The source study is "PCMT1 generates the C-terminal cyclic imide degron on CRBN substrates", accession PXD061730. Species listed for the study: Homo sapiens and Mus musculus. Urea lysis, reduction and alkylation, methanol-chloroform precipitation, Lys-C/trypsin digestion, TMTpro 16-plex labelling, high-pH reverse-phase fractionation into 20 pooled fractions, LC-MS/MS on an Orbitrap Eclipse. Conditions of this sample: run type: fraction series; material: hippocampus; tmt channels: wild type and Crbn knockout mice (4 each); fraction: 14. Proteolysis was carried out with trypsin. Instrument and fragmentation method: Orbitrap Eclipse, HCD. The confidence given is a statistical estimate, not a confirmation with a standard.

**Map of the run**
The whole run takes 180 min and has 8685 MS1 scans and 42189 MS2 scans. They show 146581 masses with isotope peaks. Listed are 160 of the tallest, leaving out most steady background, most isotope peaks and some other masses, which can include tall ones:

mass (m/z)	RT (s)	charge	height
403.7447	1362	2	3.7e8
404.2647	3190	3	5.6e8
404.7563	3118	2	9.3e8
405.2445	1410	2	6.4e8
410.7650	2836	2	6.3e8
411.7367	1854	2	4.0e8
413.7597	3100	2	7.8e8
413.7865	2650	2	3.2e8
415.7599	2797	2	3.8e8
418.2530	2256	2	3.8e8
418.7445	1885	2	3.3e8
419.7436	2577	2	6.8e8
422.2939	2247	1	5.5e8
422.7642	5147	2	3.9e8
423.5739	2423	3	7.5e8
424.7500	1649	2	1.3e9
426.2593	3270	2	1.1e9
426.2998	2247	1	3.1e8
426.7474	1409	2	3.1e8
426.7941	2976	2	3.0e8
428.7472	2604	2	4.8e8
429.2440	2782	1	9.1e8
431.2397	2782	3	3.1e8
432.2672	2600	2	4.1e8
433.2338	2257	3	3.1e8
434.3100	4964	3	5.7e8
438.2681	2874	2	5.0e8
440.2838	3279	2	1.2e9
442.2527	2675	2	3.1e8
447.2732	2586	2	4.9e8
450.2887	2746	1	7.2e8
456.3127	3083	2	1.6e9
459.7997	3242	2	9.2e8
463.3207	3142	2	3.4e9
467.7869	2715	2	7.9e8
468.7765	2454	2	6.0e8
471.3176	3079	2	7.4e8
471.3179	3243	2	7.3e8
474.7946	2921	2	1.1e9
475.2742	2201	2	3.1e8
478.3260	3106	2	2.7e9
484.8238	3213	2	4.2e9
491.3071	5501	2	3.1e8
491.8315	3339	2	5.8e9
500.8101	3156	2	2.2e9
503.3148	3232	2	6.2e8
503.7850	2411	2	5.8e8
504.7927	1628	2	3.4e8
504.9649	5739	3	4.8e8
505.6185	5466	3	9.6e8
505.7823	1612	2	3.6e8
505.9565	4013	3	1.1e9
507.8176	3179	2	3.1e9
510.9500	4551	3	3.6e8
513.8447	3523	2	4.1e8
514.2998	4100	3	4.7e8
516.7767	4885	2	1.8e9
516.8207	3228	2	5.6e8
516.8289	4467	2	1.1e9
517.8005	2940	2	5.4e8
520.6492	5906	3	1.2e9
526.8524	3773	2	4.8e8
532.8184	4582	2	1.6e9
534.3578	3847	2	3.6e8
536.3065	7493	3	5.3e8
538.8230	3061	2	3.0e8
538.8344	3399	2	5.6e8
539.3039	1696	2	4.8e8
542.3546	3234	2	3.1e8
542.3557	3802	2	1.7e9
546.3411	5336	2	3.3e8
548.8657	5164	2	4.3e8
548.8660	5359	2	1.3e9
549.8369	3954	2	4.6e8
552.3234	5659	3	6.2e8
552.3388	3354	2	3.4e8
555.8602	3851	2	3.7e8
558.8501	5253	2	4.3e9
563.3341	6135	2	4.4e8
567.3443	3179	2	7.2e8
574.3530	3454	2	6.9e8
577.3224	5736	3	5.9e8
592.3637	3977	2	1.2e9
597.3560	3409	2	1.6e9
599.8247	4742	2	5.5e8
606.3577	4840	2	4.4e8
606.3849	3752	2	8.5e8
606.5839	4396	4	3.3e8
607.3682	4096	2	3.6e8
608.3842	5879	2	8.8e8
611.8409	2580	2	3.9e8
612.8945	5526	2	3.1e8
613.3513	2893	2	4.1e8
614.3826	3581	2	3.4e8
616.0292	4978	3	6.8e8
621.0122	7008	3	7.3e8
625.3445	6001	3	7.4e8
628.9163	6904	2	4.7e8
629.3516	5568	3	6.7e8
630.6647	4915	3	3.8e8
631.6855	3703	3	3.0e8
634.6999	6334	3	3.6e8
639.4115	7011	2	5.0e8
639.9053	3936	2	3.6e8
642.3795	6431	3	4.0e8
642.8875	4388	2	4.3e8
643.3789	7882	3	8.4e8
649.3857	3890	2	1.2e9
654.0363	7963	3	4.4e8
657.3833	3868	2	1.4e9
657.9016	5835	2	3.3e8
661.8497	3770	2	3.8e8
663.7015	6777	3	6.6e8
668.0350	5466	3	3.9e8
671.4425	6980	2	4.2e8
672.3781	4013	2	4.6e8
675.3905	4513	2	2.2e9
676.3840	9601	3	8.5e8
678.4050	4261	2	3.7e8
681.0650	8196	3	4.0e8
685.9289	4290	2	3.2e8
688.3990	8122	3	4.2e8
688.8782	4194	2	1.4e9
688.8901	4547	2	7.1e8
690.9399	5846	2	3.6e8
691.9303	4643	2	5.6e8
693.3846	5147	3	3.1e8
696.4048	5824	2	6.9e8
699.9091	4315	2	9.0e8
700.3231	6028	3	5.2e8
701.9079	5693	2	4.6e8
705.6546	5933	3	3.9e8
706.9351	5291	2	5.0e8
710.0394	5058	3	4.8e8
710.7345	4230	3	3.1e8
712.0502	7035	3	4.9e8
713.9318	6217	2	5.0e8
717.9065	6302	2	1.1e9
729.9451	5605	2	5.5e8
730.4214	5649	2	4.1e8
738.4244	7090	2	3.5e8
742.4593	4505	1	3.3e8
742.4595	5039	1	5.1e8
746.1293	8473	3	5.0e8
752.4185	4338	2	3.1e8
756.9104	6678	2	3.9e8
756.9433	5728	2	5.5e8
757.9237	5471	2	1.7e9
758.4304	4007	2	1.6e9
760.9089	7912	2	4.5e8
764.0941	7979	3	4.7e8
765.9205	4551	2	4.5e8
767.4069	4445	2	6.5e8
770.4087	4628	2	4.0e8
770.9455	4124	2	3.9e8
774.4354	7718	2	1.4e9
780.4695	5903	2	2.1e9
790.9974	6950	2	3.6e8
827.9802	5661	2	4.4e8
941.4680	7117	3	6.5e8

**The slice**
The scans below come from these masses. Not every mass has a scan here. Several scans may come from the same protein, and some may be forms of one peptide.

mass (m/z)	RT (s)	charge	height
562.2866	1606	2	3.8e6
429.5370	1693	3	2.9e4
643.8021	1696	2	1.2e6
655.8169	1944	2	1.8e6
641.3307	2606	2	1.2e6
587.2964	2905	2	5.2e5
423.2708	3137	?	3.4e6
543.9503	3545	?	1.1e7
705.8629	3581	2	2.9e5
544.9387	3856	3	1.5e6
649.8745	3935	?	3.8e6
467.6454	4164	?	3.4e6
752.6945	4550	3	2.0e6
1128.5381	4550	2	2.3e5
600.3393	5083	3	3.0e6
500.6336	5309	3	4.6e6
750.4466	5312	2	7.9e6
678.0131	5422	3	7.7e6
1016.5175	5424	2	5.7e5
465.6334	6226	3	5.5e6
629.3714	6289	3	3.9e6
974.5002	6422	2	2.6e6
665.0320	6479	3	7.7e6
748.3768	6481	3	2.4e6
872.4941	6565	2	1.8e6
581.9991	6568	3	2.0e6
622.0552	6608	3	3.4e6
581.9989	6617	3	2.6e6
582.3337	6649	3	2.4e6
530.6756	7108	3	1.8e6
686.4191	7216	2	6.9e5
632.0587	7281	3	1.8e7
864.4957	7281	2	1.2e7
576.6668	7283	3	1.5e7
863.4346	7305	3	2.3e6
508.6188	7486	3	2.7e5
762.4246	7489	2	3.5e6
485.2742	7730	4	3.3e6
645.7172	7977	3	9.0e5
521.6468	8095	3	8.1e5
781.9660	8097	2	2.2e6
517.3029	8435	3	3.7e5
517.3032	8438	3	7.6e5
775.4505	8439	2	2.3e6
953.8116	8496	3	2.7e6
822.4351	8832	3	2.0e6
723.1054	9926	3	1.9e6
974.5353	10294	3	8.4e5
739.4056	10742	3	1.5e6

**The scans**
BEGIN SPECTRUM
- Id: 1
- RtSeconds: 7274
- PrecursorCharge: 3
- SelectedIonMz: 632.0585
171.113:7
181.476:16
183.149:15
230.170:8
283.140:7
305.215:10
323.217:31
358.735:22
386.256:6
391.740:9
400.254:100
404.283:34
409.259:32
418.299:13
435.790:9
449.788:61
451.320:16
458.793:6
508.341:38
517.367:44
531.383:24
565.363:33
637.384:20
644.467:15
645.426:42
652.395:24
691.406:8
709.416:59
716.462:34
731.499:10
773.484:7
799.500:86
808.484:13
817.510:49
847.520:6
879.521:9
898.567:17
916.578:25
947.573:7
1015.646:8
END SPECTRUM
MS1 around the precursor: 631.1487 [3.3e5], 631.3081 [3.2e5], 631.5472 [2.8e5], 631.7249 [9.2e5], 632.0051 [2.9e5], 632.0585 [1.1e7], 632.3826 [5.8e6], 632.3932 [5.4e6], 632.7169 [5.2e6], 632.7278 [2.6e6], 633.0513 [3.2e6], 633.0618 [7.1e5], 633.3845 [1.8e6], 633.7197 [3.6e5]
Sequences that fit: {"[+304.2071]-VLQATVVAVGSGGK[+304.2071]": 0.99}
Ion assignments: 171.113 is internal-VA, 305.215 is cleaved tag, 404.283 is b1, 451.320 is y1, 508.341 is y2, 517.367 is b2, 565.363 is y3, 645.426 is b3, 652.395 is y4, 691.406 is y5-H2O, 709.416 is y5, 716.462 is b4, 799.500 is b5-H2O, 808.484 is y6, 817.510 is b5, 879.521 is y7, 898.567 is b6-H2O, 916.578 is b6, 1015.646 is b7
Probably co-isolated: [+304.2071]-LLLSSETPIEGK[+304.2071], 3+, precursor 632.38. Ions: 531.383 is b2, 637.384 is y3, 644.467 is b3, 731.499 is b4, 847.520 is y5, 947.573 is b6

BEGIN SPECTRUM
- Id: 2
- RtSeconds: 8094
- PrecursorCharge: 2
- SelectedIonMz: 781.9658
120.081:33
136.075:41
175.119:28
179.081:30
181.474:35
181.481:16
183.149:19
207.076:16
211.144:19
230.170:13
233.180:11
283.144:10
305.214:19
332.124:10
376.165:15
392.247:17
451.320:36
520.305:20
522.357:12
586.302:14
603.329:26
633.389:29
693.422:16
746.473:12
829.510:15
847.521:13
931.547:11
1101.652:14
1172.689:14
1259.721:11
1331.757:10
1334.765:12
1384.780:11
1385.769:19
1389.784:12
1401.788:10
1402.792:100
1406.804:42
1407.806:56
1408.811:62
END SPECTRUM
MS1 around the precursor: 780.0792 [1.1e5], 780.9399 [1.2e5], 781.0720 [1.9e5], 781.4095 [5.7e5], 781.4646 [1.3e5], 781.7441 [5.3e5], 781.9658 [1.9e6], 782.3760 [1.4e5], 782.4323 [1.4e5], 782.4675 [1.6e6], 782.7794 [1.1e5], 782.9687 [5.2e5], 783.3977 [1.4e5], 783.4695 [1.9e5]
Sequences that fit: {"[+304.2071]-SAGILTLPIMSR": 0.99}
Ion assignments: 175.119 is y1, 305.214 is cleaved tag, 376.165 is y3-NH3, 392.247 is b1, 520.305 is b3, 586.302 is y5-NH3, 603.329 is y5, 633.389 is b4, 746.473 is b5, 829.510 is b6-H2O, 847.521 is b6

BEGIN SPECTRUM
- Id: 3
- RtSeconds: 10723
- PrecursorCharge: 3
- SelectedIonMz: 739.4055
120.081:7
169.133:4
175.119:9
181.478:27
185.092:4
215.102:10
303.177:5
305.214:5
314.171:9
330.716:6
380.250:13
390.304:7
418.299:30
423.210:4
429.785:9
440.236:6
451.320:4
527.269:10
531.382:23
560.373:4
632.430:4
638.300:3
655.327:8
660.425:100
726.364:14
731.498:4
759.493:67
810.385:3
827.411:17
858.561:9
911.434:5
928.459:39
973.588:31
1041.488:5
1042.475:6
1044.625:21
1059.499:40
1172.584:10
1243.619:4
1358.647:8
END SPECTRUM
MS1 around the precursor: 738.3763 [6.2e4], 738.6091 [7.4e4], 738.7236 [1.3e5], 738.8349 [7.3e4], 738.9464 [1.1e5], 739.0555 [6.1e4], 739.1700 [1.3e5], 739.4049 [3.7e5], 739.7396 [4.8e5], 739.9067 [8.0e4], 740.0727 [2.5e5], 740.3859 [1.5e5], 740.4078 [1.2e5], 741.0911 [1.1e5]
Sequences that fit: {"[+304.2071]-IIEVVDAIMTTAQSHQR": 0.99}
Ion assignments: 175.119 is y1, 215.102 is internal-VD, 303.177 is y2, 305.214 is cleaved tag, 314.171 is internal-VVD, 390.304 is a1, 418.299 is b1, 423.210 is y3-NH3, 440.236 is y3, 527.269 is y4, 531.382 is b2, 632.430 is a3, 638.300 is y5-NH3, 655.327 is y5, 660.425 is b3, 726.364 is y6, 731.498 is a4, 759.493 is b4, 810.385 is y7-NH3, 827.411 is y7, 858.561 is b5, 911.434 is y8-NH3, 928.459 is y8, 973.588 is b6, 1041.488 is y9-H2O, 1042.475 is y9-NH3, 1044.625 is b7, 1059.499 is y9, 1172.584 is y10, 1243.619 is y11, 1358.647 is y12

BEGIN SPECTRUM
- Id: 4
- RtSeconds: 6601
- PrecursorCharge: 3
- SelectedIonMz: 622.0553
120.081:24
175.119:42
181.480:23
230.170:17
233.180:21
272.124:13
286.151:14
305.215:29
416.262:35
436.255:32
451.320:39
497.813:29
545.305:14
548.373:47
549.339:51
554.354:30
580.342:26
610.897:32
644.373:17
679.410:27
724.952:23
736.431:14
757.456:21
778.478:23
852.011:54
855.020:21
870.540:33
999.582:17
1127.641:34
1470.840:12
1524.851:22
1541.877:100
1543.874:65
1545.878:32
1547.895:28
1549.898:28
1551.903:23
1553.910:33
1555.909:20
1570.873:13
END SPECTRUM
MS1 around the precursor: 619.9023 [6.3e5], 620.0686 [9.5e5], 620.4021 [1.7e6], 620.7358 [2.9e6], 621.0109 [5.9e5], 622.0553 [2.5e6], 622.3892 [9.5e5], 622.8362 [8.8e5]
Sequences that fit: {"[+304.2071]-K[+304.2071]QELLVEIQR": 0.99}
Ion assignments: 175.119 is y1, 286.151 is y2-NH3, 305.215 is cleaved tag, 416.262 is y3, 497.813 is b3^2, 545.305 is y4, 554.354 is b4^2, 610.897 is b5^2, 644.373 is y5, 724.952 is b7^2, 757.456 is y6, 870.540 is y7, 999.582 is y8, 1127.641 is y9

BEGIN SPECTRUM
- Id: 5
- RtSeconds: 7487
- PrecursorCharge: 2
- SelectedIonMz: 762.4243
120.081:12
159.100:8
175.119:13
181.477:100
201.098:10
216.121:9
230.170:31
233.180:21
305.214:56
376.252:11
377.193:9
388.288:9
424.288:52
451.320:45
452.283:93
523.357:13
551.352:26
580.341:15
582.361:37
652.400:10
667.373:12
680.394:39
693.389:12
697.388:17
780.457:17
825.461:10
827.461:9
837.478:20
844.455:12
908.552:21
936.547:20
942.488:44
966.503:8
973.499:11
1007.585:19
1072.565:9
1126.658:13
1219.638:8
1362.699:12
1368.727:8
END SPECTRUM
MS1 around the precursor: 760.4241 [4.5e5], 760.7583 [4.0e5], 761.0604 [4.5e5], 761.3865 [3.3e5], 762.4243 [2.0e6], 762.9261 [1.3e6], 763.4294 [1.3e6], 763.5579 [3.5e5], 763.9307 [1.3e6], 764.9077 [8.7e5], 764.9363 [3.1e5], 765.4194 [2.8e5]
Sequences that fit: {"[+304.2071]-FVEFDMK[+304.2071]": 0.99}
Ion assignments: 120.081 is immonium F, 305.214 is cleaved tag, 424.288 is a1, 451.320 is y1, 452.283 is b1, 523.357 is a2, 551.352 is b2, 582.361 is y2, 652.400 is a3, 680.394 is b3, 697.388 is y3, 827.461 is b4, 844.455 is y4, 942.488 is b5, 973.499 is y5, 1072.565 is y6

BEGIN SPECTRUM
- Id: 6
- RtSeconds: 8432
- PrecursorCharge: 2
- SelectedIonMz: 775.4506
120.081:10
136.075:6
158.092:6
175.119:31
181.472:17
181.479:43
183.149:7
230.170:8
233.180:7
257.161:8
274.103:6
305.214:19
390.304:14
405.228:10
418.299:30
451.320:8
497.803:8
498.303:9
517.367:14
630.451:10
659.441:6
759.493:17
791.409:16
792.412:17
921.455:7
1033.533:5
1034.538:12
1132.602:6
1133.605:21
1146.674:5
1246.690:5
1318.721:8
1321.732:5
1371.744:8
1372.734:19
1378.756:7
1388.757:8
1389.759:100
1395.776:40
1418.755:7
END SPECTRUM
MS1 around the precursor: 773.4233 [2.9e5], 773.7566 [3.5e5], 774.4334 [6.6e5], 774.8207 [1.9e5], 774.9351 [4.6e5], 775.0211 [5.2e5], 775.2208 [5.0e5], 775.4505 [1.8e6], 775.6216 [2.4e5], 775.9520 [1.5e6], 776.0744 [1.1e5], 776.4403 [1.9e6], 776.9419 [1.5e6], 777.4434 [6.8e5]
Sequences that fit: {"[+304.2071]-LVLELSGEMVR": 0.99}
Ion assignments: 158.092 is y1-NH3, 175.119 is y1, 257.161 is y2-NH3, 274.103 is internal-SGE, 305.214 is cleaved tag, 390.304 is a1, 405.228 is y3, 418.299 is b1, 517.367 is b2, 630.451 is b3, 759.493 is b4, 791.409 is y7, 1033.533 is y9, 1132.602 is y10

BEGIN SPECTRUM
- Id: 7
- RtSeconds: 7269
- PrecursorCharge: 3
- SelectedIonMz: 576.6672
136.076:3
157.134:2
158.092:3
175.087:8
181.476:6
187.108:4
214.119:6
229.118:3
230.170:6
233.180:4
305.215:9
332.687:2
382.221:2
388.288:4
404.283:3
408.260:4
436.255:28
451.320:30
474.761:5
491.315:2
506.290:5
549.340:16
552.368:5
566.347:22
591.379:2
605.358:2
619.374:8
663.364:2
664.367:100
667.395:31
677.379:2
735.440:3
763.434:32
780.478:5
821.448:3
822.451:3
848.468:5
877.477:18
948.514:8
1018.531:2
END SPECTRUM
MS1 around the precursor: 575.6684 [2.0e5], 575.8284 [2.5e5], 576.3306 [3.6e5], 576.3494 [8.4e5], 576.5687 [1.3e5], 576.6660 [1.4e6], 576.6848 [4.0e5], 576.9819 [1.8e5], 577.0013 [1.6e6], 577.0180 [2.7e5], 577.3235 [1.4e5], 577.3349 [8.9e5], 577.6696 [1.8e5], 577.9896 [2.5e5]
Sequences that fit: {"[+304.2071]-MIDVNALTDK[+304.2071]": 0.99}
Ion assignments: 214.119 is internal-VN, 229.118 is internal-ID, 305.215 is cleaved tag, 408.260 is a1, 436.255 is b1, 451.320 is y1, 549.340 is b2, 566.347 is y2, 664.367 is b3, 667.395 is y3, 735.440 is a4, 763.434 is b4, 780.478 is y4, 877.477 is b5, 948.514 is b6

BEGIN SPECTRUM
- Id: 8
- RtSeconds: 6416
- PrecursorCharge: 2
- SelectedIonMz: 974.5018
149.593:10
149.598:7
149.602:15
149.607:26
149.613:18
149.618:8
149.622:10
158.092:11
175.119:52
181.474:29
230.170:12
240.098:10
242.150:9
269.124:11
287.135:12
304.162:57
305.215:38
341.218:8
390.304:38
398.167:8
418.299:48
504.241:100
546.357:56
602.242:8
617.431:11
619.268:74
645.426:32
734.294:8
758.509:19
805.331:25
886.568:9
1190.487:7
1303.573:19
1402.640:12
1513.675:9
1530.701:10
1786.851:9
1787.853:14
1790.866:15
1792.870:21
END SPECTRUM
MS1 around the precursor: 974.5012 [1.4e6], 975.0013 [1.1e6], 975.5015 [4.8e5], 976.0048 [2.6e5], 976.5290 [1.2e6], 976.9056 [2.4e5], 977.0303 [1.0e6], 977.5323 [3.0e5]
Sequences that fit: {"[+304.2071]-IQVLQQQ[+0.9840]ADDAEER": 0.60, "[+304.2071]-IQVLQQ[+0.9840]QADDAEER": 0.35}
Ion assignments under the best match: 158.092 is y1-NH3, 175.119 is y1, 242.150 is internal-LQ, 287.135 is y2-NH3, 304.162 is y2, 305.215 is cleaved tag, 341.218 is internal-QVL, 390.304 is a1, 418.299 is b1, 504.241 is y4, 546.357 is b2, 602.242 is y5-NH3, 617.431 is a3, 619.268 is y5, 645.426 is b3, 734.294 is y6, 758.509 is b4, 805.331 is y7, 886.568 is b5, 1190.487 is y10, 1303.573 is y11, 1402.640 is y12, 1513.675 is y13-NH3, 1530.701 is y13

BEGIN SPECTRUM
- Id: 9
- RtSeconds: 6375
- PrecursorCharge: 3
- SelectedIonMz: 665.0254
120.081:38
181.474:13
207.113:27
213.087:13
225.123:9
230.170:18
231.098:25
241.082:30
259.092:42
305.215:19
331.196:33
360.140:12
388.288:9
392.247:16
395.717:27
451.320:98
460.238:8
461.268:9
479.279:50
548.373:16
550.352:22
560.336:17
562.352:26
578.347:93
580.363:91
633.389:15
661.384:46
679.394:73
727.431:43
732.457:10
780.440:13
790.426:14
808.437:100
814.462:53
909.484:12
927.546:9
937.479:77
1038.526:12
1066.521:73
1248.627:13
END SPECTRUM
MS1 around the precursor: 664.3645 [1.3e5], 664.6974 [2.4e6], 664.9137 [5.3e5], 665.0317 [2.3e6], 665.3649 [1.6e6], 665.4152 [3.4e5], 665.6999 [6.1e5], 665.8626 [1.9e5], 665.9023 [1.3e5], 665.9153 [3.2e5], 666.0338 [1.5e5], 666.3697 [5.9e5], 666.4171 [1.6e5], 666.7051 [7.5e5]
Sequences that fit: none found

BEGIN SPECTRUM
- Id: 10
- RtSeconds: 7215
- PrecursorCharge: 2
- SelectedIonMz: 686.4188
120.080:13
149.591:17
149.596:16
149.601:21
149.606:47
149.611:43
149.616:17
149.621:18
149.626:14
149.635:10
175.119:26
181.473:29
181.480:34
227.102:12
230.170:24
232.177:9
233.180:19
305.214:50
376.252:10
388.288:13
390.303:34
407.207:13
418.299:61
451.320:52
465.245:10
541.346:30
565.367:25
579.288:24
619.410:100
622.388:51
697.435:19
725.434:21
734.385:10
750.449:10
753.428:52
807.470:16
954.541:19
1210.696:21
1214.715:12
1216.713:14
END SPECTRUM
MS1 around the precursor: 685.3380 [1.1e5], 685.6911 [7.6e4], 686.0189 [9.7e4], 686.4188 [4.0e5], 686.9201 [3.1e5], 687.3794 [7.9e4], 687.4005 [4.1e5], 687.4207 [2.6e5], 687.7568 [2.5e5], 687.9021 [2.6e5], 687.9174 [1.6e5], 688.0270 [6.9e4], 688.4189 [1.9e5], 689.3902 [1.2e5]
Sequences that fit: {"[+304.2071]-LFGMPAK[+304.2071]": 0.99}
Ion assignments: 120.080 is immonium F, 305.214 is cleaved tag, 390.303 is a1, 418.299 is b1, 451.320 is y1, 565.367 is b2, 619.410 is y3, 622.388 is b3, 725.434 is a4, 750.449 is y4, 753.428 is b4, 807.470 is y5, 954.541 is y6

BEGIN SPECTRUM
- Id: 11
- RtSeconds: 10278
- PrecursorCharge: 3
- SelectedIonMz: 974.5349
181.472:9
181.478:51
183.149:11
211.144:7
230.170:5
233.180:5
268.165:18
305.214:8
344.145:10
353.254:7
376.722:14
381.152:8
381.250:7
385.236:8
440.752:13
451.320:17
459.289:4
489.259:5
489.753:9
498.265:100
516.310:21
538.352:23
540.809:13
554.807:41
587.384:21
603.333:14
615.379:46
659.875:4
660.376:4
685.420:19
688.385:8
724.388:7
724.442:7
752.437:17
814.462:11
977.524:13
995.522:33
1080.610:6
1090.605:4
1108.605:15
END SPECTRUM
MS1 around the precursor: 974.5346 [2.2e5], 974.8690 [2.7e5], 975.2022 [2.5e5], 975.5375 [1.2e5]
Sequences that fit: {"[+304.2071]-PGGVHQDLPLGLLDDIYEFSK[+304.2071]": 0.99}
Ion assignments: 183.149 is internal-LP-CO, 211.144 is internal-LP, 268.165 is internal-PLG, 305.214 is cleaved tag, 344.145 is internal-LDD, 376.722 is b5^2, 381.152 is internal-HQD, 381.250 is internal-LPLG, 440.752 is b6^2, 451.320 is y1, 459.289 is b2, 489.753 is b7-NH3^2, 498.265 is b7^2, 516.310 is b3, 538.352 is y2, 554.807 is b8^2, 587.384 is a4, 603.333 is b9^2, 615.379 is b4, 659.875 is b10^2, 660.376 is b10^2+i, 685.420 is y3, 688.385 is b11^2, 724.442 is a5, 752.437 is b5, 814.462 is y4, 977.524 is y5, 995.522 is b7, 1080.610 is a8, 1090.605 is y6, 1108.605 is b8

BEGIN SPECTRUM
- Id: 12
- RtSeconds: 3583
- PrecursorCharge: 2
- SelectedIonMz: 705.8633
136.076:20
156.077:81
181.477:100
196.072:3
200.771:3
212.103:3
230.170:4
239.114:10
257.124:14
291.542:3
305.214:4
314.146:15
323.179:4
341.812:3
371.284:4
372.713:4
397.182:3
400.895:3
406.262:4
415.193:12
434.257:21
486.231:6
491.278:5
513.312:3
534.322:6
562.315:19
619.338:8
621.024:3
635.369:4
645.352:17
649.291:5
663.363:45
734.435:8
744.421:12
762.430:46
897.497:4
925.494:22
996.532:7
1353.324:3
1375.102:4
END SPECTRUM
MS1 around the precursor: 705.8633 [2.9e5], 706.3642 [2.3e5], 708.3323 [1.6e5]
Sequences that fit: {"[+304.2071]-EGATVYATGTH": 0.99}
Ion assignments: 136.076 is immonium Y, 156.077 is y1, 239.114 is y2-H2O, 257.124 is y2, 305.214 is cleaved tag, 314.146 is y3, 397.182 is y4-H2O, 406.262 is a1, 415.193 is y4, 434.257 is b1, 486.231 is y5, 491.278 is b2, 534.322 is a3, 562.315 is b3, 635.369 is a4, 645.352 is b4-H2O, 649.291 is y6, 663.363 is b4, 734.435 is a5, 744.421 is b5-H2O, 762.430 is b5, 897.497 is a6, 925.494 is b6, 996.532 is b7

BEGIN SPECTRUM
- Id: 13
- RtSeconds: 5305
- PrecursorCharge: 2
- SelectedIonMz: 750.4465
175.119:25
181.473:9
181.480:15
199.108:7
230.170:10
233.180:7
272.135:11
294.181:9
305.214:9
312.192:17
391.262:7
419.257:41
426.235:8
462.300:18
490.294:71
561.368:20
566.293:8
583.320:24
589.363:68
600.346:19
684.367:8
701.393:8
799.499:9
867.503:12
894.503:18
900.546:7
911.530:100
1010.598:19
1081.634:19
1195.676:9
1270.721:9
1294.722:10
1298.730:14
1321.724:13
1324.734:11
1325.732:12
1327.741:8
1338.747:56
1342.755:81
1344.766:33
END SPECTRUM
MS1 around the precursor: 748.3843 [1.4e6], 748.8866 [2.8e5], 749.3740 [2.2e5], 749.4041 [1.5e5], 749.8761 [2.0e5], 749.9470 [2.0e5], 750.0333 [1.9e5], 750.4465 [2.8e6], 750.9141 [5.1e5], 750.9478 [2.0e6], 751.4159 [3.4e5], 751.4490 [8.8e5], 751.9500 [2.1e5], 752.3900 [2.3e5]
Sequences that fit: {"[+304.2071]-NAVPITPTLNR": 0.99}
Ion assignments: 175.119 is y1, 199.108 is internal-TP, 272.135 is y2-NH3, 294.181 is internal-PIT-H2O, 305.214 is cleaved tag, 312.192 is internal-PIT, 391.262 is a1, 419.257 is b1, 426.235 is internal-PTLN, 462.300 is a2, 490.294 is b2, 561.368 is a3, 583.320 is y5-NH3, 589.363 is b3, 600.346 is y5, 684.367 is y6-NH3, 701.393 is y6, 799.499 is b5, 894.503 is y8-NH3, 900.546 is b6, 911.530 is y8, 1010.598 is y9, 1081.634 is y10

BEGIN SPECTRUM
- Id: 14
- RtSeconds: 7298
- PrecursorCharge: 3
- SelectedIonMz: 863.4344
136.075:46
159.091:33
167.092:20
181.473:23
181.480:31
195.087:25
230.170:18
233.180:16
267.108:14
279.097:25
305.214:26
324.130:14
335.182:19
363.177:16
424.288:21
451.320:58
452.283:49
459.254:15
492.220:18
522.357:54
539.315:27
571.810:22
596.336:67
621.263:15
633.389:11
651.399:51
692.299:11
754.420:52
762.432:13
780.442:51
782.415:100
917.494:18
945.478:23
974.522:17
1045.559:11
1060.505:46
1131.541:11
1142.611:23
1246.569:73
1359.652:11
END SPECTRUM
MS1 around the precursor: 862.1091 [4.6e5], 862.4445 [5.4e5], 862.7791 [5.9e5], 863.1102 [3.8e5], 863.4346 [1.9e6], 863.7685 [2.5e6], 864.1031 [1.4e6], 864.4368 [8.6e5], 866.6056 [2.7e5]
Sequences that fit: {"[+304.2071]-FSGWYDADLSPAGHEEAK[+304.2071]": 0.99}
Ion assignments: 136.075 is immonium Y, 159.091 is immonium W, 167.092 is internal-GH-CO, 195.087 is internal-GH, 267.108 is internal-HE, 279.097 is internal-YD, 305.214 is cleaved tag, 324.130 is internal-GHE, 363.177 is internal-PAGH, 424.288 is a1, 451.320 is y1, 452.283 is b1, 459.254 is y5^2, 492.220 is internal-PAGHE, 522.357 is y2, 539.315 is b2, 571.810 is y8^2, 596.336 is b3, 621.263 is internal-PAGHEE, 633.389 is y3-H2O, 651.399 is y3, 754.420 is a4, 762.432 is y4-H2O, 780.442 is y4, 782.415 is b4, 917.494 is y5, 945.478 is b5, 974.522 is y6, 1045.559 is y7, 1060.505 is b6, 1131.541 is b7, 1142.611 is y8, 1246.569 is b8, 1359.652 is b9

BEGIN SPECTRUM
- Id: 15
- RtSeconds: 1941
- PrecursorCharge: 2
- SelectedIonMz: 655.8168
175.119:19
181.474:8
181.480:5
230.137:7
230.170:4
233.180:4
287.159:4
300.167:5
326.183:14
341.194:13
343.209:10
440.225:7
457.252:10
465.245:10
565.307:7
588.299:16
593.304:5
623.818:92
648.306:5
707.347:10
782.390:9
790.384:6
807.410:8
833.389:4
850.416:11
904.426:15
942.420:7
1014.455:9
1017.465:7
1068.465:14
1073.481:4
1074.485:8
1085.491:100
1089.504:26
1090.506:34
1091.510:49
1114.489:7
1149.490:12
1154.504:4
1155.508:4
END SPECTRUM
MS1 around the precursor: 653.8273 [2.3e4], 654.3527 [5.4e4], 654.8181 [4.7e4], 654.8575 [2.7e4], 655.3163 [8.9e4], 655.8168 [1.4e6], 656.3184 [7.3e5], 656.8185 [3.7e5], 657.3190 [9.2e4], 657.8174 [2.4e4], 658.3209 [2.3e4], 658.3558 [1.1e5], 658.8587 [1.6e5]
Sequences that fit: {"[+304.2071]-C[+57.0215]QGGM[+15.9949]NPAR": 0.99}
Ion assignments: 175.119 is y1, 326.183 is y3-NH3, 343.209 is y3, 440.225 is y4-NH3, 457.252 is y4, 465.245 is b1, 565.307 is a2, 593.304 is b2, 623.818 is parent-CH4SO^2, 707.347 is b4, 782.390 is y8-CH4SO, 790.384 is b5-CH4SO, 904.426 is b6-CH4SO

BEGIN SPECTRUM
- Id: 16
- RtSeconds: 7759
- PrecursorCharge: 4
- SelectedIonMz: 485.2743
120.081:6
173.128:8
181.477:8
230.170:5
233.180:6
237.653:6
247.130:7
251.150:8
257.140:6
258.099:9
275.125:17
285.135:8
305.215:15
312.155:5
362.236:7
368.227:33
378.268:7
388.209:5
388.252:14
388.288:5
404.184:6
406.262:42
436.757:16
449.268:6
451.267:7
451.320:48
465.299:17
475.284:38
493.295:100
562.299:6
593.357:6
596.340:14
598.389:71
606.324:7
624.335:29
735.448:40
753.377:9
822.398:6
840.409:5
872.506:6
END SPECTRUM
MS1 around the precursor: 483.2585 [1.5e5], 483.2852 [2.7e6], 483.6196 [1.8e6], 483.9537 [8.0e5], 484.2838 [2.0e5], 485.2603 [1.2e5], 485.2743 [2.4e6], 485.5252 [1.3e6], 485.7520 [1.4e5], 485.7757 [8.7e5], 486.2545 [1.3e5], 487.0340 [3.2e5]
Sequences that fit: {"[+304.2071]-TSMESLIHHFK[+304.2071]": 0.99}
Ion assignments: 120.081 is immonium F, 247.130 is internal-HH-CO, 251.150 is internal-IH, 257.140 is internal-HF-CO, 275.125 is internal-HH, 285.135 is internal-HF, 305.215 is cleaved tag, 368.227 is y3^2, 378.268 is a1, 388.209 is internal-IHH, 406.262 is b1, 436.757 is y4^2, 451.267 is internal-SLIH, 451.320 is y1, 465.299 is a2, 475.284 is b2-H2O, 493.295 is b2, 593.357 is y7^2, 596.340 is a3, 598.389 is y2, 606.324 is b3-H2O, 624.335 is b3, 735.448 is y3, 753.377 is b4, 822.398 is b5-H2O, 840.409 is b5, 872.506 is y4

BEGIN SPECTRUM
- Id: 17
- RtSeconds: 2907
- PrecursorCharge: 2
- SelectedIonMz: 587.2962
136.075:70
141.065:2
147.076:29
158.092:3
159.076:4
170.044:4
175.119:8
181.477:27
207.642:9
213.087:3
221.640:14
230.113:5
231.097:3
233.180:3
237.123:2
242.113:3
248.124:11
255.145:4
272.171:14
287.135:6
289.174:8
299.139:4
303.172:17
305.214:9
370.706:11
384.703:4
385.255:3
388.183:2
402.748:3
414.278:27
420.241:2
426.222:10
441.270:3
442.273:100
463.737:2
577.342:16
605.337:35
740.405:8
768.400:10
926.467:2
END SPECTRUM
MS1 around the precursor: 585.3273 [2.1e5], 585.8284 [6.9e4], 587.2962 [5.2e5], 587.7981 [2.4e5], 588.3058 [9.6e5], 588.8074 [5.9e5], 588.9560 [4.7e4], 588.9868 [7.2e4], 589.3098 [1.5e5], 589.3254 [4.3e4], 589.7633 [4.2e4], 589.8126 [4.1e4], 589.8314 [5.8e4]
Sequences that fit: {"[+304.2071]-HYYTGTQ": 0.95}
Ion assignments: 136.075 is immonium Y, 141.065 is internal-TG-H2O, 147.076 is y1, 159.076 is internal-TG, 230.113 is y2-H2O, 231.097 is y2-NH3, 248.124 is y2, 287.135 is y3-H2O, 305.214 is cleaved tag, 388.183 is y4-H2O, 414.278 is a1, 426.222 is b4-H2O^2, 442.273 is b1, 463.737 is b5^2, 577.342 is a2, 605.337 is b2, 740.405 is a3, 768.400 is b3, 926.467 is b5

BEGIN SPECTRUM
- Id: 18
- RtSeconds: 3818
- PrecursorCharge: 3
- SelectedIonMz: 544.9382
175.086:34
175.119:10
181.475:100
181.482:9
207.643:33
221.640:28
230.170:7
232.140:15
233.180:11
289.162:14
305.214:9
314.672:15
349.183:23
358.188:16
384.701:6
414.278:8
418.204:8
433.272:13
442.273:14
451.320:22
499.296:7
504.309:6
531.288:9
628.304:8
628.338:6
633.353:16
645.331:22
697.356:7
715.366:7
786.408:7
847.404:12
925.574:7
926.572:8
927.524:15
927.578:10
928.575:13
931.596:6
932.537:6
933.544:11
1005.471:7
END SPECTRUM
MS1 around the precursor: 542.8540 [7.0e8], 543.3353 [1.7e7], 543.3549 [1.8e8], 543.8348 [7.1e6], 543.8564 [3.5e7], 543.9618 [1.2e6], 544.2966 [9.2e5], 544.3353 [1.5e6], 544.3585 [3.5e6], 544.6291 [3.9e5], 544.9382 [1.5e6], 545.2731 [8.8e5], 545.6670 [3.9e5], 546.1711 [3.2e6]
Sequences that fit: {"[+304.2071]-HGESAW[+15.9949]NLENR": 0.90}
Ion assignments: 175.119 is y1, 221.640 is b1^2, 289.162 is y2, 305.214 is cleaved tag, 314.672 is b3^2, 349.183 is b4-H2O^2, 358.188 is b4^2, 384.701 is b5-H2O^2, 414.278 is a1, 418.204 is y3, 442.273 is b1, 499.296 is b2, 531.288 is y4, 628.304 is y5-NH3, 628.338 is b3, 645.331 is y5, 697.356 is b4-H2O, 715.366 is b4, 786.408 is b5, 847.404 is y6, 1005.471 is y8

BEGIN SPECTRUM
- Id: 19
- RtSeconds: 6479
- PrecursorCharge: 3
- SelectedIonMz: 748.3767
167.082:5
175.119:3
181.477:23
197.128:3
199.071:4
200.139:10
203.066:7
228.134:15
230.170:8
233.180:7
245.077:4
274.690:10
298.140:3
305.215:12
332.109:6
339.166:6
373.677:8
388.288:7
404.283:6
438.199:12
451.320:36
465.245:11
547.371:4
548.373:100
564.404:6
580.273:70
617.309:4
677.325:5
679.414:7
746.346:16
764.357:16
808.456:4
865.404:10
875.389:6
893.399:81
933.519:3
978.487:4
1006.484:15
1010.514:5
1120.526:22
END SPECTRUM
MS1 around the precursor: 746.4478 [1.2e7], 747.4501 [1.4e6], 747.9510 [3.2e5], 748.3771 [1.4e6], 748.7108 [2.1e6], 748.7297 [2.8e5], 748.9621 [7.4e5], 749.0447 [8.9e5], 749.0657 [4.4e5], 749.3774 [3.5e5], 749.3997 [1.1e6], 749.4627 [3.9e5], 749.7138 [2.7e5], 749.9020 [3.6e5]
Sequences that fit: {"[+304.2071]-C[+57.0215]DPSEINISDEMPK[+304.2071]": 0.99}
Ion assignments: 200.139 is internal-IN-CO, 203.066 is internal-SD, 228.134 is internal-IN, 245.077 is internal-DE, 274.690 is y2^2, 305.215 is cleaved tag, 332.109 is internal-SDE, 451.320 is y1, 465.245 is b1, 548.373 is y2, 580.273 is b2, 677.325 is b3, 679.414 is y3, 746.346 is b4-H2O, 764.357 is b4, 808.456 is y4, 865.404 is a5, 875.389 is b5-H2O, 893.399 is b5, 978.487 is a6, 1006.484 is b6, 1010.514 is y6, 1120.526 is b7

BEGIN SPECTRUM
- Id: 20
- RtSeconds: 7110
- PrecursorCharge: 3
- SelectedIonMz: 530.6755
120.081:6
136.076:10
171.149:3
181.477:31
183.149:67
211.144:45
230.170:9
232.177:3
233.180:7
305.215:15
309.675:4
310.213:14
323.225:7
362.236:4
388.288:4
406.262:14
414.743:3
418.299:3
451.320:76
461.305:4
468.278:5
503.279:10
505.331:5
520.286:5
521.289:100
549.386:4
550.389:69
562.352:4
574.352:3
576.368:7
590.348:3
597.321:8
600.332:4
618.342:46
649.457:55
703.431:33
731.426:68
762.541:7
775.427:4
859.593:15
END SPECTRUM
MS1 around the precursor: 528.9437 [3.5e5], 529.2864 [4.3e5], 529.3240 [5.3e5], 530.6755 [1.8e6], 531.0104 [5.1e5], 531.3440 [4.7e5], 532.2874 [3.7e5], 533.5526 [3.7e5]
Sequences that fit: {"[+304.2071]-TDPIPIVVK[+304.2071]": 0.99}
Ion assignments: 183.149 is internal-PI-CO, 211.144 is internal-PI, 305.215 is cleaved tag, 310.213 is internal-PIV, 406.262 is b1, 451.320 is y1, 503.279 is b2-H2O, 521.289 is b2, 550.389 is y2, 590.348 is a3, 600.332 is b3-H2O, 618.342 is b3, 649.457 is y3, 703.431 is a4, 731.426 is b4, 762.541 is y4, 859.593 is y5

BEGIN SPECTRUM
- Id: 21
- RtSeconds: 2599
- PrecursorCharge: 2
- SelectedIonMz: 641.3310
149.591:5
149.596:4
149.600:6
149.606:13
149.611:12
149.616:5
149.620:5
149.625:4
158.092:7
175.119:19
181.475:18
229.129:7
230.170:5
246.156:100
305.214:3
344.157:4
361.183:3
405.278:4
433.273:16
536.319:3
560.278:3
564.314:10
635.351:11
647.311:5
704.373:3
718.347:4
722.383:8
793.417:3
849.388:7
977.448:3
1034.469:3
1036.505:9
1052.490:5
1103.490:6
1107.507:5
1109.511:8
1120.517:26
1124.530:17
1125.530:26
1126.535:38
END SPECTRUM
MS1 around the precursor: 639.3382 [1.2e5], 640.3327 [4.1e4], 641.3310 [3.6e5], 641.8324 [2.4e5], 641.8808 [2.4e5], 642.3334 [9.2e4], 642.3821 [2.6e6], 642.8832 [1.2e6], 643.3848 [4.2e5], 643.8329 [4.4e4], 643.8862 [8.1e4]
Sequences that fit: {"[+304.2071]-QMASAQDAR": 0.99}
Ion assignments: 158.092 is y1-NH3, 175.119 is y1, 229.129 is y2-NH3, 246.156 is y2, 305.214 is cleaved tag, 344.157 is y3-NH3, 361.183 is y3, 405.278 is a1, 433.273 is b1, 536.319 is a2, 560.278 is y5, 564.314 is b2, 635.351 is b3, 647.311 is y6, 704.373 is b4-H2O, 718.347 is y7, 722.383 is b4, 793.417 is b5, 849.388 is y8, 1036.505 is b7

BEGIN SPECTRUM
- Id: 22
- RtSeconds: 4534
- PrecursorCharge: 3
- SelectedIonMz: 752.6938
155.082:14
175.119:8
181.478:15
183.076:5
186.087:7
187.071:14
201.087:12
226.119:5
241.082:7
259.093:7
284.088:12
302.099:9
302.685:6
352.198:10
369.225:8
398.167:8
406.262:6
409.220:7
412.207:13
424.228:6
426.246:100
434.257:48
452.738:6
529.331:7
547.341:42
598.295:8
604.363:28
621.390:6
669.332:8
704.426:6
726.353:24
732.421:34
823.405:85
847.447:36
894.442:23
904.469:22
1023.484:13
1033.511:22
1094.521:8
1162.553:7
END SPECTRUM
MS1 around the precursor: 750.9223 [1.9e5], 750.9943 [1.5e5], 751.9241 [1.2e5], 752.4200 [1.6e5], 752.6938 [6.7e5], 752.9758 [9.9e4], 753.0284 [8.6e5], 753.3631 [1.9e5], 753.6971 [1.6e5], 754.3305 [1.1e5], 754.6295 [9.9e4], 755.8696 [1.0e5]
Sequences that fit: {"[+304.2071]-ELGQDGEEAEAPGAGDGPPR": 0.99}
Ion assignments: 155.082 is internal-PG, 175.119 is y1, 183.076 is internal-EA-H2O, 186.087 is internal-GQ, 187.071 is internal-GE, 201.087 is internal-EA, 226.119 is internal-APG, 241.082 is internal-EE-H2O, 259.093 is internal-EE, 284.088 is internal-DGE-H2O, 302.099 is internal-DGE, 352.198 is y3-NH3, 369.225 is y3, 398.167 is internal-PGAGD, 406.262 is a1, 409.220 is y4-NH3, 412.207 is y9^2, 426.246 is y4, 434.257 is b1, 529.331 is b2-H2O, 547.341 is b2, 598.295 is y6, 604.363 is b3, 669.332 is y7, 704.426 is a4, 726.353 is y8, 732.421 is b4, 823.405 is y9, 847.447 is b5, 894.442 is y10, 904.469 is b6, 1023.484 is y11, 1033.511 is b7, 1094.521 is y12, 1162.553 is b8

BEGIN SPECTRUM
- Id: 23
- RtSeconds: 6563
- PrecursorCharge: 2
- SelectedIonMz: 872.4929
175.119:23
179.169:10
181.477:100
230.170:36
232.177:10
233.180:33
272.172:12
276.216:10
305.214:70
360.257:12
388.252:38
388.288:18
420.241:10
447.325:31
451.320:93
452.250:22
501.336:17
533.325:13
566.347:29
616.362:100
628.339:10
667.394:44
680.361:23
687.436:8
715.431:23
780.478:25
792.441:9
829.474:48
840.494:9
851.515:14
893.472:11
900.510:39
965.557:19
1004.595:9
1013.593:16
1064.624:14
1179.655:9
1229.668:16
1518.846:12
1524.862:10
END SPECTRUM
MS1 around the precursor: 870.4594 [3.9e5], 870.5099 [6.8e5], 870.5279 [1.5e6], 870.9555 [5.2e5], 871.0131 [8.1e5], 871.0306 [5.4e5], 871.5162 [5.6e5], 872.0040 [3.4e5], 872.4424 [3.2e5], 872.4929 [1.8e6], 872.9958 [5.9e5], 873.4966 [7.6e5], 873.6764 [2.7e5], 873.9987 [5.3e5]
Compared with scan 7, the neutral mass is about 15.99 Da heavier. Recurring here: scan 7's y1, y2, y3 and y4. Shifted by that mass: that scan's b1 to 452.250, b3 to 680.361, b5 to 893.472.
Sequences that fit: {"[+304.2071]-M[+15.9949]IDVNALTDK[+304.2071]": 0.99}
Ion assignments: 305.214 is cleaved tag, 451.320 is y1, 452.250 is b1, 501.336 is b2-CH4SO, 566.347 is y2, 616.362 is b3-CH4SO, 667.394 is y3, 680.361 is b3, 715.431 is b4-CH4SO, 780.478 is y4, 829.474 is b5-CH4SO, 840.494 is parent-CH4SO^2, 851.515 is y5, 893.472 is b5, 900.510 is b6-CH4SO, 965.557 is y6, 1013.593 is b7-CH4SO, 1064.624 is y7, 1179.655 is y8, 1229.668 is b9-CH4SO

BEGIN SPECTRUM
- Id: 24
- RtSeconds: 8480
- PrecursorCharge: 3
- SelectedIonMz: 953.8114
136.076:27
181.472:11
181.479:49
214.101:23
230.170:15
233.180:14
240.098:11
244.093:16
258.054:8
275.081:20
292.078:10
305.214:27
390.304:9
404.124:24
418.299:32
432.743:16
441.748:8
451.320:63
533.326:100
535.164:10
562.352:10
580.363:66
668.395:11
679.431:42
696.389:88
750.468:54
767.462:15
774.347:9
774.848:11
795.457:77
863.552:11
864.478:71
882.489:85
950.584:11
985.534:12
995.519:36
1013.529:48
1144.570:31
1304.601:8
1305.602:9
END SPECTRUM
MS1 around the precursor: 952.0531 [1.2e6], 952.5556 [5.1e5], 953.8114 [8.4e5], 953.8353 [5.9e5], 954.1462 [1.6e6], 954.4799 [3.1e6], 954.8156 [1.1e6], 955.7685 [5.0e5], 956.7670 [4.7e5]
Sequences that fit: {"[+304.2071]-LDYVSMMC[+57.0215]NEQAYSIAVEK[+304.2071]": 0.60, "[+304.2071]-LDYVSMMC[+57.0215]NEQAYSLAVEK[+304.2071]": 0.35}
Ion assignments under the best match: 136.076 is immonium Y, 244.093 is internal-NE, 275.081 is internal-C[+57.0215]N, 292.078 is internal-MC[+57.0215], 305.214 is cleaved tag, 390.304 is a1, 404.124 is internal-C[+57.0215]NE, 418.299 is b1, 451.320 is y1, 533.326 is b2, 535.164 is internal-MC[+57.0215]NE, 562.352 is y2-H2O, 580.363 is y2, 668.395 is a3, 679.431 is y3, 696.389 is b3, 750.468 is y4, 767.462 is a4, 795.457 is b4, 863.552 is y5, 864.478 is b5-H2O, 882.489 is b5, 950.584 is y6, 985.534 is a6, 995.519 is b6-H2O, 1013.529 is b6, 1144.570 is b7, 1304.601 is b8, 1305.602 is b8+i

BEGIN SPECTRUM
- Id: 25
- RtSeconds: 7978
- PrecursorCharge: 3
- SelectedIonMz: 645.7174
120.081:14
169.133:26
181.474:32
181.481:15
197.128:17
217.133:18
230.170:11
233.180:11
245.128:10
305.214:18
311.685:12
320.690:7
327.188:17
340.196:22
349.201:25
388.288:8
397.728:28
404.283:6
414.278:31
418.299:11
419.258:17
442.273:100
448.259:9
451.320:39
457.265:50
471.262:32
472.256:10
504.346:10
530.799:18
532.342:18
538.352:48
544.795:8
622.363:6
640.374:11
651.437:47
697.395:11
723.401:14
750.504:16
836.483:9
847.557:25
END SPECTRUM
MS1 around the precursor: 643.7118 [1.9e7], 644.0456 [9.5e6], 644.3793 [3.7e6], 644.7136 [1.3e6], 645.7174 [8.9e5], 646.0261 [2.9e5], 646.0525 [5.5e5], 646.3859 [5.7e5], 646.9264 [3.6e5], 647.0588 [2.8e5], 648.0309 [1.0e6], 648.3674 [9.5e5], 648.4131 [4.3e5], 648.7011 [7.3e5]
Sequences that fit: {"[+304.2071]-HPTGPFFPVLSK[+304.2071]": 0.99}
Ion assignments: 120.081 is immonium F, 169.133 is internal-PV-CO, 197.128 is internal-PV, 217.133 is internal-PF-CO, 245.128 is internal-PF, 305.214 is cleaved tag, 311.685 is b3-H2O^2, 320.690 is b3^2, 340.196 is b4-H2O^2, 349.201 is b4^2, 397.728 is b5^2, 414.278 is a1, 442.273 is b1, 451.320 is y1, 471.262 is b6^2, 538.352 is y2, 544.795 is b7^2, 622.363 is b3-H2O, 640.374 is b3, 651.437 is y3, 697.395 is b4, 750.504 is y4, 847.557 is y5

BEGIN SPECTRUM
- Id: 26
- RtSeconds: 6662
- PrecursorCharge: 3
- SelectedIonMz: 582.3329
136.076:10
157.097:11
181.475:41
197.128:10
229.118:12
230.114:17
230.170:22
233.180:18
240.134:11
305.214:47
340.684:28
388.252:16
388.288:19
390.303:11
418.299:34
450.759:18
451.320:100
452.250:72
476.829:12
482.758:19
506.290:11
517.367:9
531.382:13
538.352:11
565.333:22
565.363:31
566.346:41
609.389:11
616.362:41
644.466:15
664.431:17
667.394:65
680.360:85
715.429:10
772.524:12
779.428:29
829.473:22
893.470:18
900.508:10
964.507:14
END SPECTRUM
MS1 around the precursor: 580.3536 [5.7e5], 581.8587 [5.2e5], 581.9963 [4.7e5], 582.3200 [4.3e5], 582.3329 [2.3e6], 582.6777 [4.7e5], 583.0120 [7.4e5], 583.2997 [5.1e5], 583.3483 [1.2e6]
Sequences that fit: {"[+304.2071]-M[+15.9949]IDVNALTDK[+304.2071] at M+1": 0.99}
Ion assignments: 229.118 is internal-ID, 305.214 is cleaved tag, 451.320 is y1, 452.250 is b1, 565.333 is b2, 566.346 is y2, 616.362 is b3-CH4SO, 667.394 is y3, 680.360 is b3, 715.429 is b4-CH4SO, 779.428 is b4, 829.473 is b5-CH4SO, 893.470 is b5, 900.508 is b6-CH4SO, 964.507 is b6

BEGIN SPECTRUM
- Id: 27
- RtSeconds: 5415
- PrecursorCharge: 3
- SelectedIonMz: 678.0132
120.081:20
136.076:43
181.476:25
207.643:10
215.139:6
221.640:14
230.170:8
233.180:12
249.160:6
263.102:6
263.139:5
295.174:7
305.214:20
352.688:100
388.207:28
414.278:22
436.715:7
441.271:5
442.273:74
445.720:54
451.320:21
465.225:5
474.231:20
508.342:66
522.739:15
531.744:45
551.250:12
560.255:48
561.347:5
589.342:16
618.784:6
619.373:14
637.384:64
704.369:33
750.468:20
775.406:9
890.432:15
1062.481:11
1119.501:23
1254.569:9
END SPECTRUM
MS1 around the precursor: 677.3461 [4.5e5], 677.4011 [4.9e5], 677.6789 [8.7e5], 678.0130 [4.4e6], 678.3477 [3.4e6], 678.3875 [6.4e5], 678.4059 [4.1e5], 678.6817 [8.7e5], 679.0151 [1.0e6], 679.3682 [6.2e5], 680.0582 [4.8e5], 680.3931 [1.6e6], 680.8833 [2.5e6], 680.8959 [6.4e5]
Sequences that fit: {"[+42.0106]-MSGFSPELIDYLEGK[+304.2071]": 0.90}
Ion assignments: 120.081 is immonium F, 136.076 is immonium Y, 305.214 is cleaved tag, 451.320 is y1, 508.342 is y2, 619.373 is y3-H2O, 637.384 is y3, 750.468 is y4, 1119.501 is b10

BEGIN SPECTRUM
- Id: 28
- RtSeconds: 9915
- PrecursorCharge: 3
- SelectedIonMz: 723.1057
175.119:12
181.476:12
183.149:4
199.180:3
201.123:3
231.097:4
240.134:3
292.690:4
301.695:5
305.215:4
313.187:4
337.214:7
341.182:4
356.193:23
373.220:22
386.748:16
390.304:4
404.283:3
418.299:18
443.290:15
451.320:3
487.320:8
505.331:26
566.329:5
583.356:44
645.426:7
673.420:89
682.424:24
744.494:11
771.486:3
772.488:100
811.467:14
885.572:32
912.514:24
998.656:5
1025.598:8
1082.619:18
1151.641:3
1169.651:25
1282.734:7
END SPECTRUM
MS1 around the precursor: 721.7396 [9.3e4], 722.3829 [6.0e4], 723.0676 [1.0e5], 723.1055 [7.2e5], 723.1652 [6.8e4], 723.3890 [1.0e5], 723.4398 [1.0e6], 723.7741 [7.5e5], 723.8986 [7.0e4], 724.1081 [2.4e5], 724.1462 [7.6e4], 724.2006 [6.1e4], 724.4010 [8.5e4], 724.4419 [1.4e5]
Sequences that fit: {"[+304.2071]-LSPAVLLSGLTEVPIPTR": 0.99}
Ion assignments: 175.119 is y1, 201.123 is internal-LS, 231.097 is internal-TE, 305.215 is cleaved tag, 356.193 is y3-NH3, 373.220 is y3, 390.304 is a1, 418.299 is b1, 487.320 is b2-H2O, 505.331 is b2, 566.329 is y5-NH3, 583.356 is y5, 645.426 is a4, 673.420 is b4, 682.424 is y6, 744.494 is a5, 772.488 is b5, 811.467 is y7, 885.572 is b6, 912.514 is y8, 998.656 is b7, 1025.598 is y9, 1082.619 is y10, 1151.641 is y11-H2O, 1169.651 is y11, 1282.734 is y12

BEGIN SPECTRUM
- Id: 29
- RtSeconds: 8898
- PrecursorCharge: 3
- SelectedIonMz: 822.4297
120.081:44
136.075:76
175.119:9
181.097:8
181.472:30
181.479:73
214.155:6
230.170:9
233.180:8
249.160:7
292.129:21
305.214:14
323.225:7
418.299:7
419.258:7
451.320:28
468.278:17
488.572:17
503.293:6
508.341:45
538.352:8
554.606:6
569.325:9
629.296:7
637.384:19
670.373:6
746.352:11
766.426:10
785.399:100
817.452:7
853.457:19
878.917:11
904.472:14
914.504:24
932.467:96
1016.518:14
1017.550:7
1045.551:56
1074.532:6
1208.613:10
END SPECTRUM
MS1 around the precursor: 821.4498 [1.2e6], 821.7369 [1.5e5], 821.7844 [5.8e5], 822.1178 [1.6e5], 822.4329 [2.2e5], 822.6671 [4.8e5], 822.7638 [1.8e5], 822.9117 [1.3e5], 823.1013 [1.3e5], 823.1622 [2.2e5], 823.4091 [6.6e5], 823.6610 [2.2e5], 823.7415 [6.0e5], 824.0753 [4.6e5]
Sequences that fit: {"[+304.2071]-YTTDFIYQLYSEEGK[+304.2071]": 0.99}
Ion assignments: 120.081 is immonium F, 136.075 is immonium Y, 292.129 is internal-YQ, 305.214 is cleaved tag, 451.320 is y1, 468.278 is b1, 508.341 is y2, 569.325 is b2, 637.384 is y3, 670.373 is b3, 766.426 is y4, 785.399 is b4, 853.457 is y5, 904.472 is a5, 932.467 is b5, 1016.518 is y6, 1017.550 is a6, 1045.551 is b6, 1208.613 is b7

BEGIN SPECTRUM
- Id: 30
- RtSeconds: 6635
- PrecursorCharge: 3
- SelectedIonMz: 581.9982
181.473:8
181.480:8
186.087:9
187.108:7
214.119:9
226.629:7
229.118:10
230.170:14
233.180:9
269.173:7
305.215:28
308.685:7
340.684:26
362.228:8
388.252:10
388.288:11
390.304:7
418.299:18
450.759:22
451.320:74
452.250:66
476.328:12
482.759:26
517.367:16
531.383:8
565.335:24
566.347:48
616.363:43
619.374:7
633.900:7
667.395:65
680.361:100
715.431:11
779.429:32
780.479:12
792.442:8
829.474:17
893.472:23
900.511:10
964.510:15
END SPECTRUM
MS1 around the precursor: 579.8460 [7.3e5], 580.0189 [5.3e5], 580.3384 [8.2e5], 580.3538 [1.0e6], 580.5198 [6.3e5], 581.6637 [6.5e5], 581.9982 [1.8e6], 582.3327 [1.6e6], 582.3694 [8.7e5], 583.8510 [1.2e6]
Same neutral mass as scan 23, at another charge. Recurring here: scan 23's b1, b3, b5, y1, y2, y3 and y4.
Sequences that fit: {"[+304.2071]-M[+15.9949]IDVNALTDK[+304.2071]": 0.99}
Ion assignments: 186.087 is internal-NA, 214.119 is internal-VN, 229.118 is internal-ID, 305.215 is cleaved tag, 451.320 is y1, 452.250 is b1, 565.335 is b2, 566.347 is y2, 616.363 is b3-CH4SO, 667.395 is y3, 680.361 is b3, 715.431 is b4-CH4SO, 779.429 is b4, 780.479 is y4, 829.474 is b5-CH4SO, 893.472 is b5, 900.511 is b6-CH4SO, 964.510 is b6

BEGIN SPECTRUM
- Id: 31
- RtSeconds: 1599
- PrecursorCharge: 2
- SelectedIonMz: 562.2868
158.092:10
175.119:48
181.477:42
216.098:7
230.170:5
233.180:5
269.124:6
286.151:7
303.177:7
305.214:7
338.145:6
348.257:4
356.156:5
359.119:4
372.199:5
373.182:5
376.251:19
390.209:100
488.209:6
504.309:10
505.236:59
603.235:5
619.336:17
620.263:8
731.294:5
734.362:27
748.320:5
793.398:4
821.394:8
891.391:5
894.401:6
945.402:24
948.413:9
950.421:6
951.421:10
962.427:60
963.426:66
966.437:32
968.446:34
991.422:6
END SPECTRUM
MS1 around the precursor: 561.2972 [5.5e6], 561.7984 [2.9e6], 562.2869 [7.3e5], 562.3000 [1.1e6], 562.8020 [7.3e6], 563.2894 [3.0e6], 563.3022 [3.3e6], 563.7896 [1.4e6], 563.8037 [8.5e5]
Sequences that fit: {"[+304.2071]-AQDDSQR": 0.99}
Ion assignments: 158.092 is y1-NH3, 175.119 is y1, 216.098 is internal-SQ, 286.151 is y2-NH3, 303.177 is y2, 305.214 is cleaved tag, 348.257 is a1, 359.119 is internal-QDD, 372.199 is y3-H2O, 373.182 is y3-NH3, 376.251 is b1, 390.209 is y3, 488.209 is y4-NH3, 504.309 is b2, 505.236 is y4, 603.235 is y5-NH3, 619.336 is b3, 620.263 is y5, 731.294 is y6-NH3, 734.362 is b4, 748.320 is y6, 793.398 is a5, 821.394 is b5

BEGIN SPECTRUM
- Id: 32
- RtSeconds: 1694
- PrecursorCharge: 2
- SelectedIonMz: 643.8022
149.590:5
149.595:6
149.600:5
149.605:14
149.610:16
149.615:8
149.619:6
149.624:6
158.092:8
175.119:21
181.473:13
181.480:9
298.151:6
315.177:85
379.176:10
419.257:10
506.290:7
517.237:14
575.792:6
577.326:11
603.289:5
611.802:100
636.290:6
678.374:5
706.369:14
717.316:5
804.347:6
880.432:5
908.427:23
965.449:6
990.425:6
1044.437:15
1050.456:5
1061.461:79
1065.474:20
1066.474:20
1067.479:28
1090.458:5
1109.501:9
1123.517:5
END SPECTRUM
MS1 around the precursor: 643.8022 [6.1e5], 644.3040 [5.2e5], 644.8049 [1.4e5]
Sequences that fit: {"[+304.2071]-NSAESDGM[+15.9949]R": 0.99}
Ion assignments: 158.092 is y1-NH3, 175.119 is y1, 315.177 is y3-CH4SO, 379.176 is y3, 419.257 is b1, 506.290 is b2, 517.237 is y5-CH4SO, 577.326 is b3, 611.802 is parent-CH4SO^2, 678.374 is a4, 706.369 is b4, 717.316 is y7-CH4SO, 804.347 is y8-CH4SO, 880.432 is a6, 908.427 is b6, 965.449 is b7

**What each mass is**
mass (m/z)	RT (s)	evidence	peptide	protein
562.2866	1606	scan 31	[+304.2071]-AQDDSQR	Gpatch8 (or a close relative)
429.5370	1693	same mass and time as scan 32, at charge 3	[+304.2071]-NSAESDGM[+15.9949]R	Xpnpep1
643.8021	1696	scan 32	[+304.2071]-NSAESDGM[+15.9949]R	Xpnpep1
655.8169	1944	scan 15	[+304.2071]-C[+57.0215]QGGM[+15.9949]NPAR	Sort1
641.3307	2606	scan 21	[+304.2071]-QMASAQDAR	Rab3c
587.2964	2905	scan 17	[+304.2071]-HYYTGTQ	Arf6
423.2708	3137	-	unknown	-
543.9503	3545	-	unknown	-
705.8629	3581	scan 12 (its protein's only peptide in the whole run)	[+304.2071]-EGATVYATGTH	Pycr2 (or a close relative) (rests on one peptide)
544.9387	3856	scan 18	[+304.2071]-HGESAW[+15.9949]NLENR	Pgam1
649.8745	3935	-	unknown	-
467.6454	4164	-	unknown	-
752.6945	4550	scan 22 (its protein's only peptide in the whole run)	[+304.2071]-ELGQDGEEAEAPGAGDGPPR	Nelfe (rests on one peptide)
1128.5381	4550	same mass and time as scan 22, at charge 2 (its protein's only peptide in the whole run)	[+304.2071]-ELGQDGEEAEAPGAGDGPPR	Nelfe (rests on one peptide)
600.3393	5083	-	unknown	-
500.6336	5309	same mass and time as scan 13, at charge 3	[+304.2071]-NAVPITPTLNR	CSN1S2 of Bos taurus, a contaminant
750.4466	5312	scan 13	[+304.2071]-NAVPITPTLNR	CSN1S2 of Bos taurus, a contaminant
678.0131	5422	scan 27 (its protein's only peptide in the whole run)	[+42.0106]-MSGFSPELIDYLEGK[+304.2071]	GTF3C3 (rests on one peptide)
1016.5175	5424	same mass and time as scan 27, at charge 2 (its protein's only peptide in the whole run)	[+42.0106]-MSGFSPELIDYLEGK[+304.2071]	GTF3C3 (rests on one peptide)
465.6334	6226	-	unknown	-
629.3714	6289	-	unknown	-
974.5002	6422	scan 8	[+304.2071]-IQVLQQQ[+0.9840]ADDAEER (site uncertain)	Tpm3
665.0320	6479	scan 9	unknown	-
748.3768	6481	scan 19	[+304.2071]-C[+57.0215]DPSEINISDEMPK[+304.2071]	Slc4a8
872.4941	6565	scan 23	[+304.2071]-M[+15.9949]IDVNALTDK[+304.2071]	Xpnpep1
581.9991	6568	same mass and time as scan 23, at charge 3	[+304.2071]-M[+15.9949]IDVNALTDK[+304.2071]	Xpnpep1
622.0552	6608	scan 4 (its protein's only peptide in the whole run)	[+304.2071]-K[+304.2071]QELLVEIQR	Cyth2 (rests on one peptide)
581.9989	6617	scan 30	[+304.2071]-M[+15.9949]IDVNALTDK[+304.2071]	Xpnpep1
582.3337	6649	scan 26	[+304.2071]-M[+15.9949]IDVNALTDK[+304.2071] at M+1	Xpnpep1
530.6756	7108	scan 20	[+304.2071]-TDPIPIVVK[+304.2071]	Gpatch8
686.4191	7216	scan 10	[+304.2071]-LFGMPAK[+304.2071]	Slc4a8 (or a close relative)
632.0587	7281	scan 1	[+304.2071]-VLQATVVAVGSGGK[+304.2071]	Hspe1
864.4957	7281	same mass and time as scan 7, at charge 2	[+304.2071]-MIDVNALTDK[+304.2071]	Xpnpep1
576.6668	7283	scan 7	[+304.2071]-MIDVNALTDK[+304.2071]	Xpnpep1
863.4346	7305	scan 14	[+304.2071]-FSGWYDADLSPAGHEEAK[+304.2071]	Pgam1
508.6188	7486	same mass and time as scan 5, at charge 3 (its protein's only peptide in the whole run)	[+304.2071]-FVEFDMK[+304.2071]	Lims1 (or a close relative) (rests on one peptide)
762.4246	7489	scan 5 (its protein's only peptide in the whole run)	[+304.2071]-FVEFDMK[+304.2071]	Lims1 (or a close relative) (rests on one peptide)
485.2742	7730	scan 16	[+304.2071]-TSMESLIHHFK[+304.2071]	Ndufs2
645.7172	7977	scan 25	[+304.2071]-HPTGPFFPVLSK[+304.2071]	Gpatch8
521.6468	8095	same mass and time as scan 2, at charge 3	[+304.2071]-SAGILTLPIMSR	Gpcpd1
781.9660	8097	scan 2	[+304.2071]-SAGILTLPIMSR	Gpcpd1
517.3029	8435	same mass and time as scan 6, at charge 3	[+304.2071]-LVLELSGEMVR	Ndufs2
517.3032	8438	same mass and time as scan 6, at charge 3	[+304.2071]-LVLELSGEMVR	Ndufs2
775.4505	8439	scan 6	[+304.2071]-LVLELSGEMVR	Ndufs2
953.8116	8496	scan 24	[+304.2071]-LDYVSMMC[+57.0215]NEQAYSIAVEK[+304.2071] (I or L uncertain)	Ndufs2
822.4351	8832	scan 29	[+304.2071]-YTTDFIYQLYSEEGK[+304.2071]	Pfkp
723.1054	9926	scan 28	[+304.2071]-LSPAVLLSGLTEVPIPTR	Slc4a8
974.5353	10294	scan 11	[+304.2071]-PGGVHQDLPLGLLDDIYEFSK[+304.2071]	Ndufs2
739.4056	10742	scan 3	[+304.2071]-IIEVVDAIMTTAQSHQR	Pfkp

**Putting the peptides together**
- Scans 3 and 29: 2 peptides of ATP-dependent 6-phosphofructokinase, platelet type (Pfkp, Q9WUA3). These scans cover residues 193-209 and 644-658 of its 784 residues.
- Scans 6, 11, 16 and 24: 4 peptides of NADH dehydrogenase [ubiquinone] iron-sulfur protein 2, mitochondrial (Ndufs2, Q91WD5). These scans cover residues 97-107, 139-157, 229-249 and 373-383 of its 463 residues.
- Scans 7, 23, 26, 30 and 32: 2 peptides of Xaa-Pro aminopeptidase 1 (Xpnpep1, Q6P1B1). These scans cover residues 323-331 and 571-580 of its 623 residues.
- Scans 10, 19 and 28: 3 peptides of Electroneutral sodium bicarbonate exchanger 1 (Slc4a8, Q8JZR6). These scans cover residues 319-336, 928-934 and 1055-1068 of its 1089 residues. 1 of the peptides could also come from a close relative.
- Scans 14 and 18: 2 peptides of Phosphoglycerate mutase 1 (Pgam1, Q9DBJ1). These scans cover residues 11-39 of its 254 residues.
- Scans 20, 25 and 31: 3 peptides of G patch domain-containing protein 8 (Gpatch8, A2A6A1). These scans cover residues 67-75, 528-539 and 745-751 of its 1505 residues. 1 of the peptides could also come from a close relative.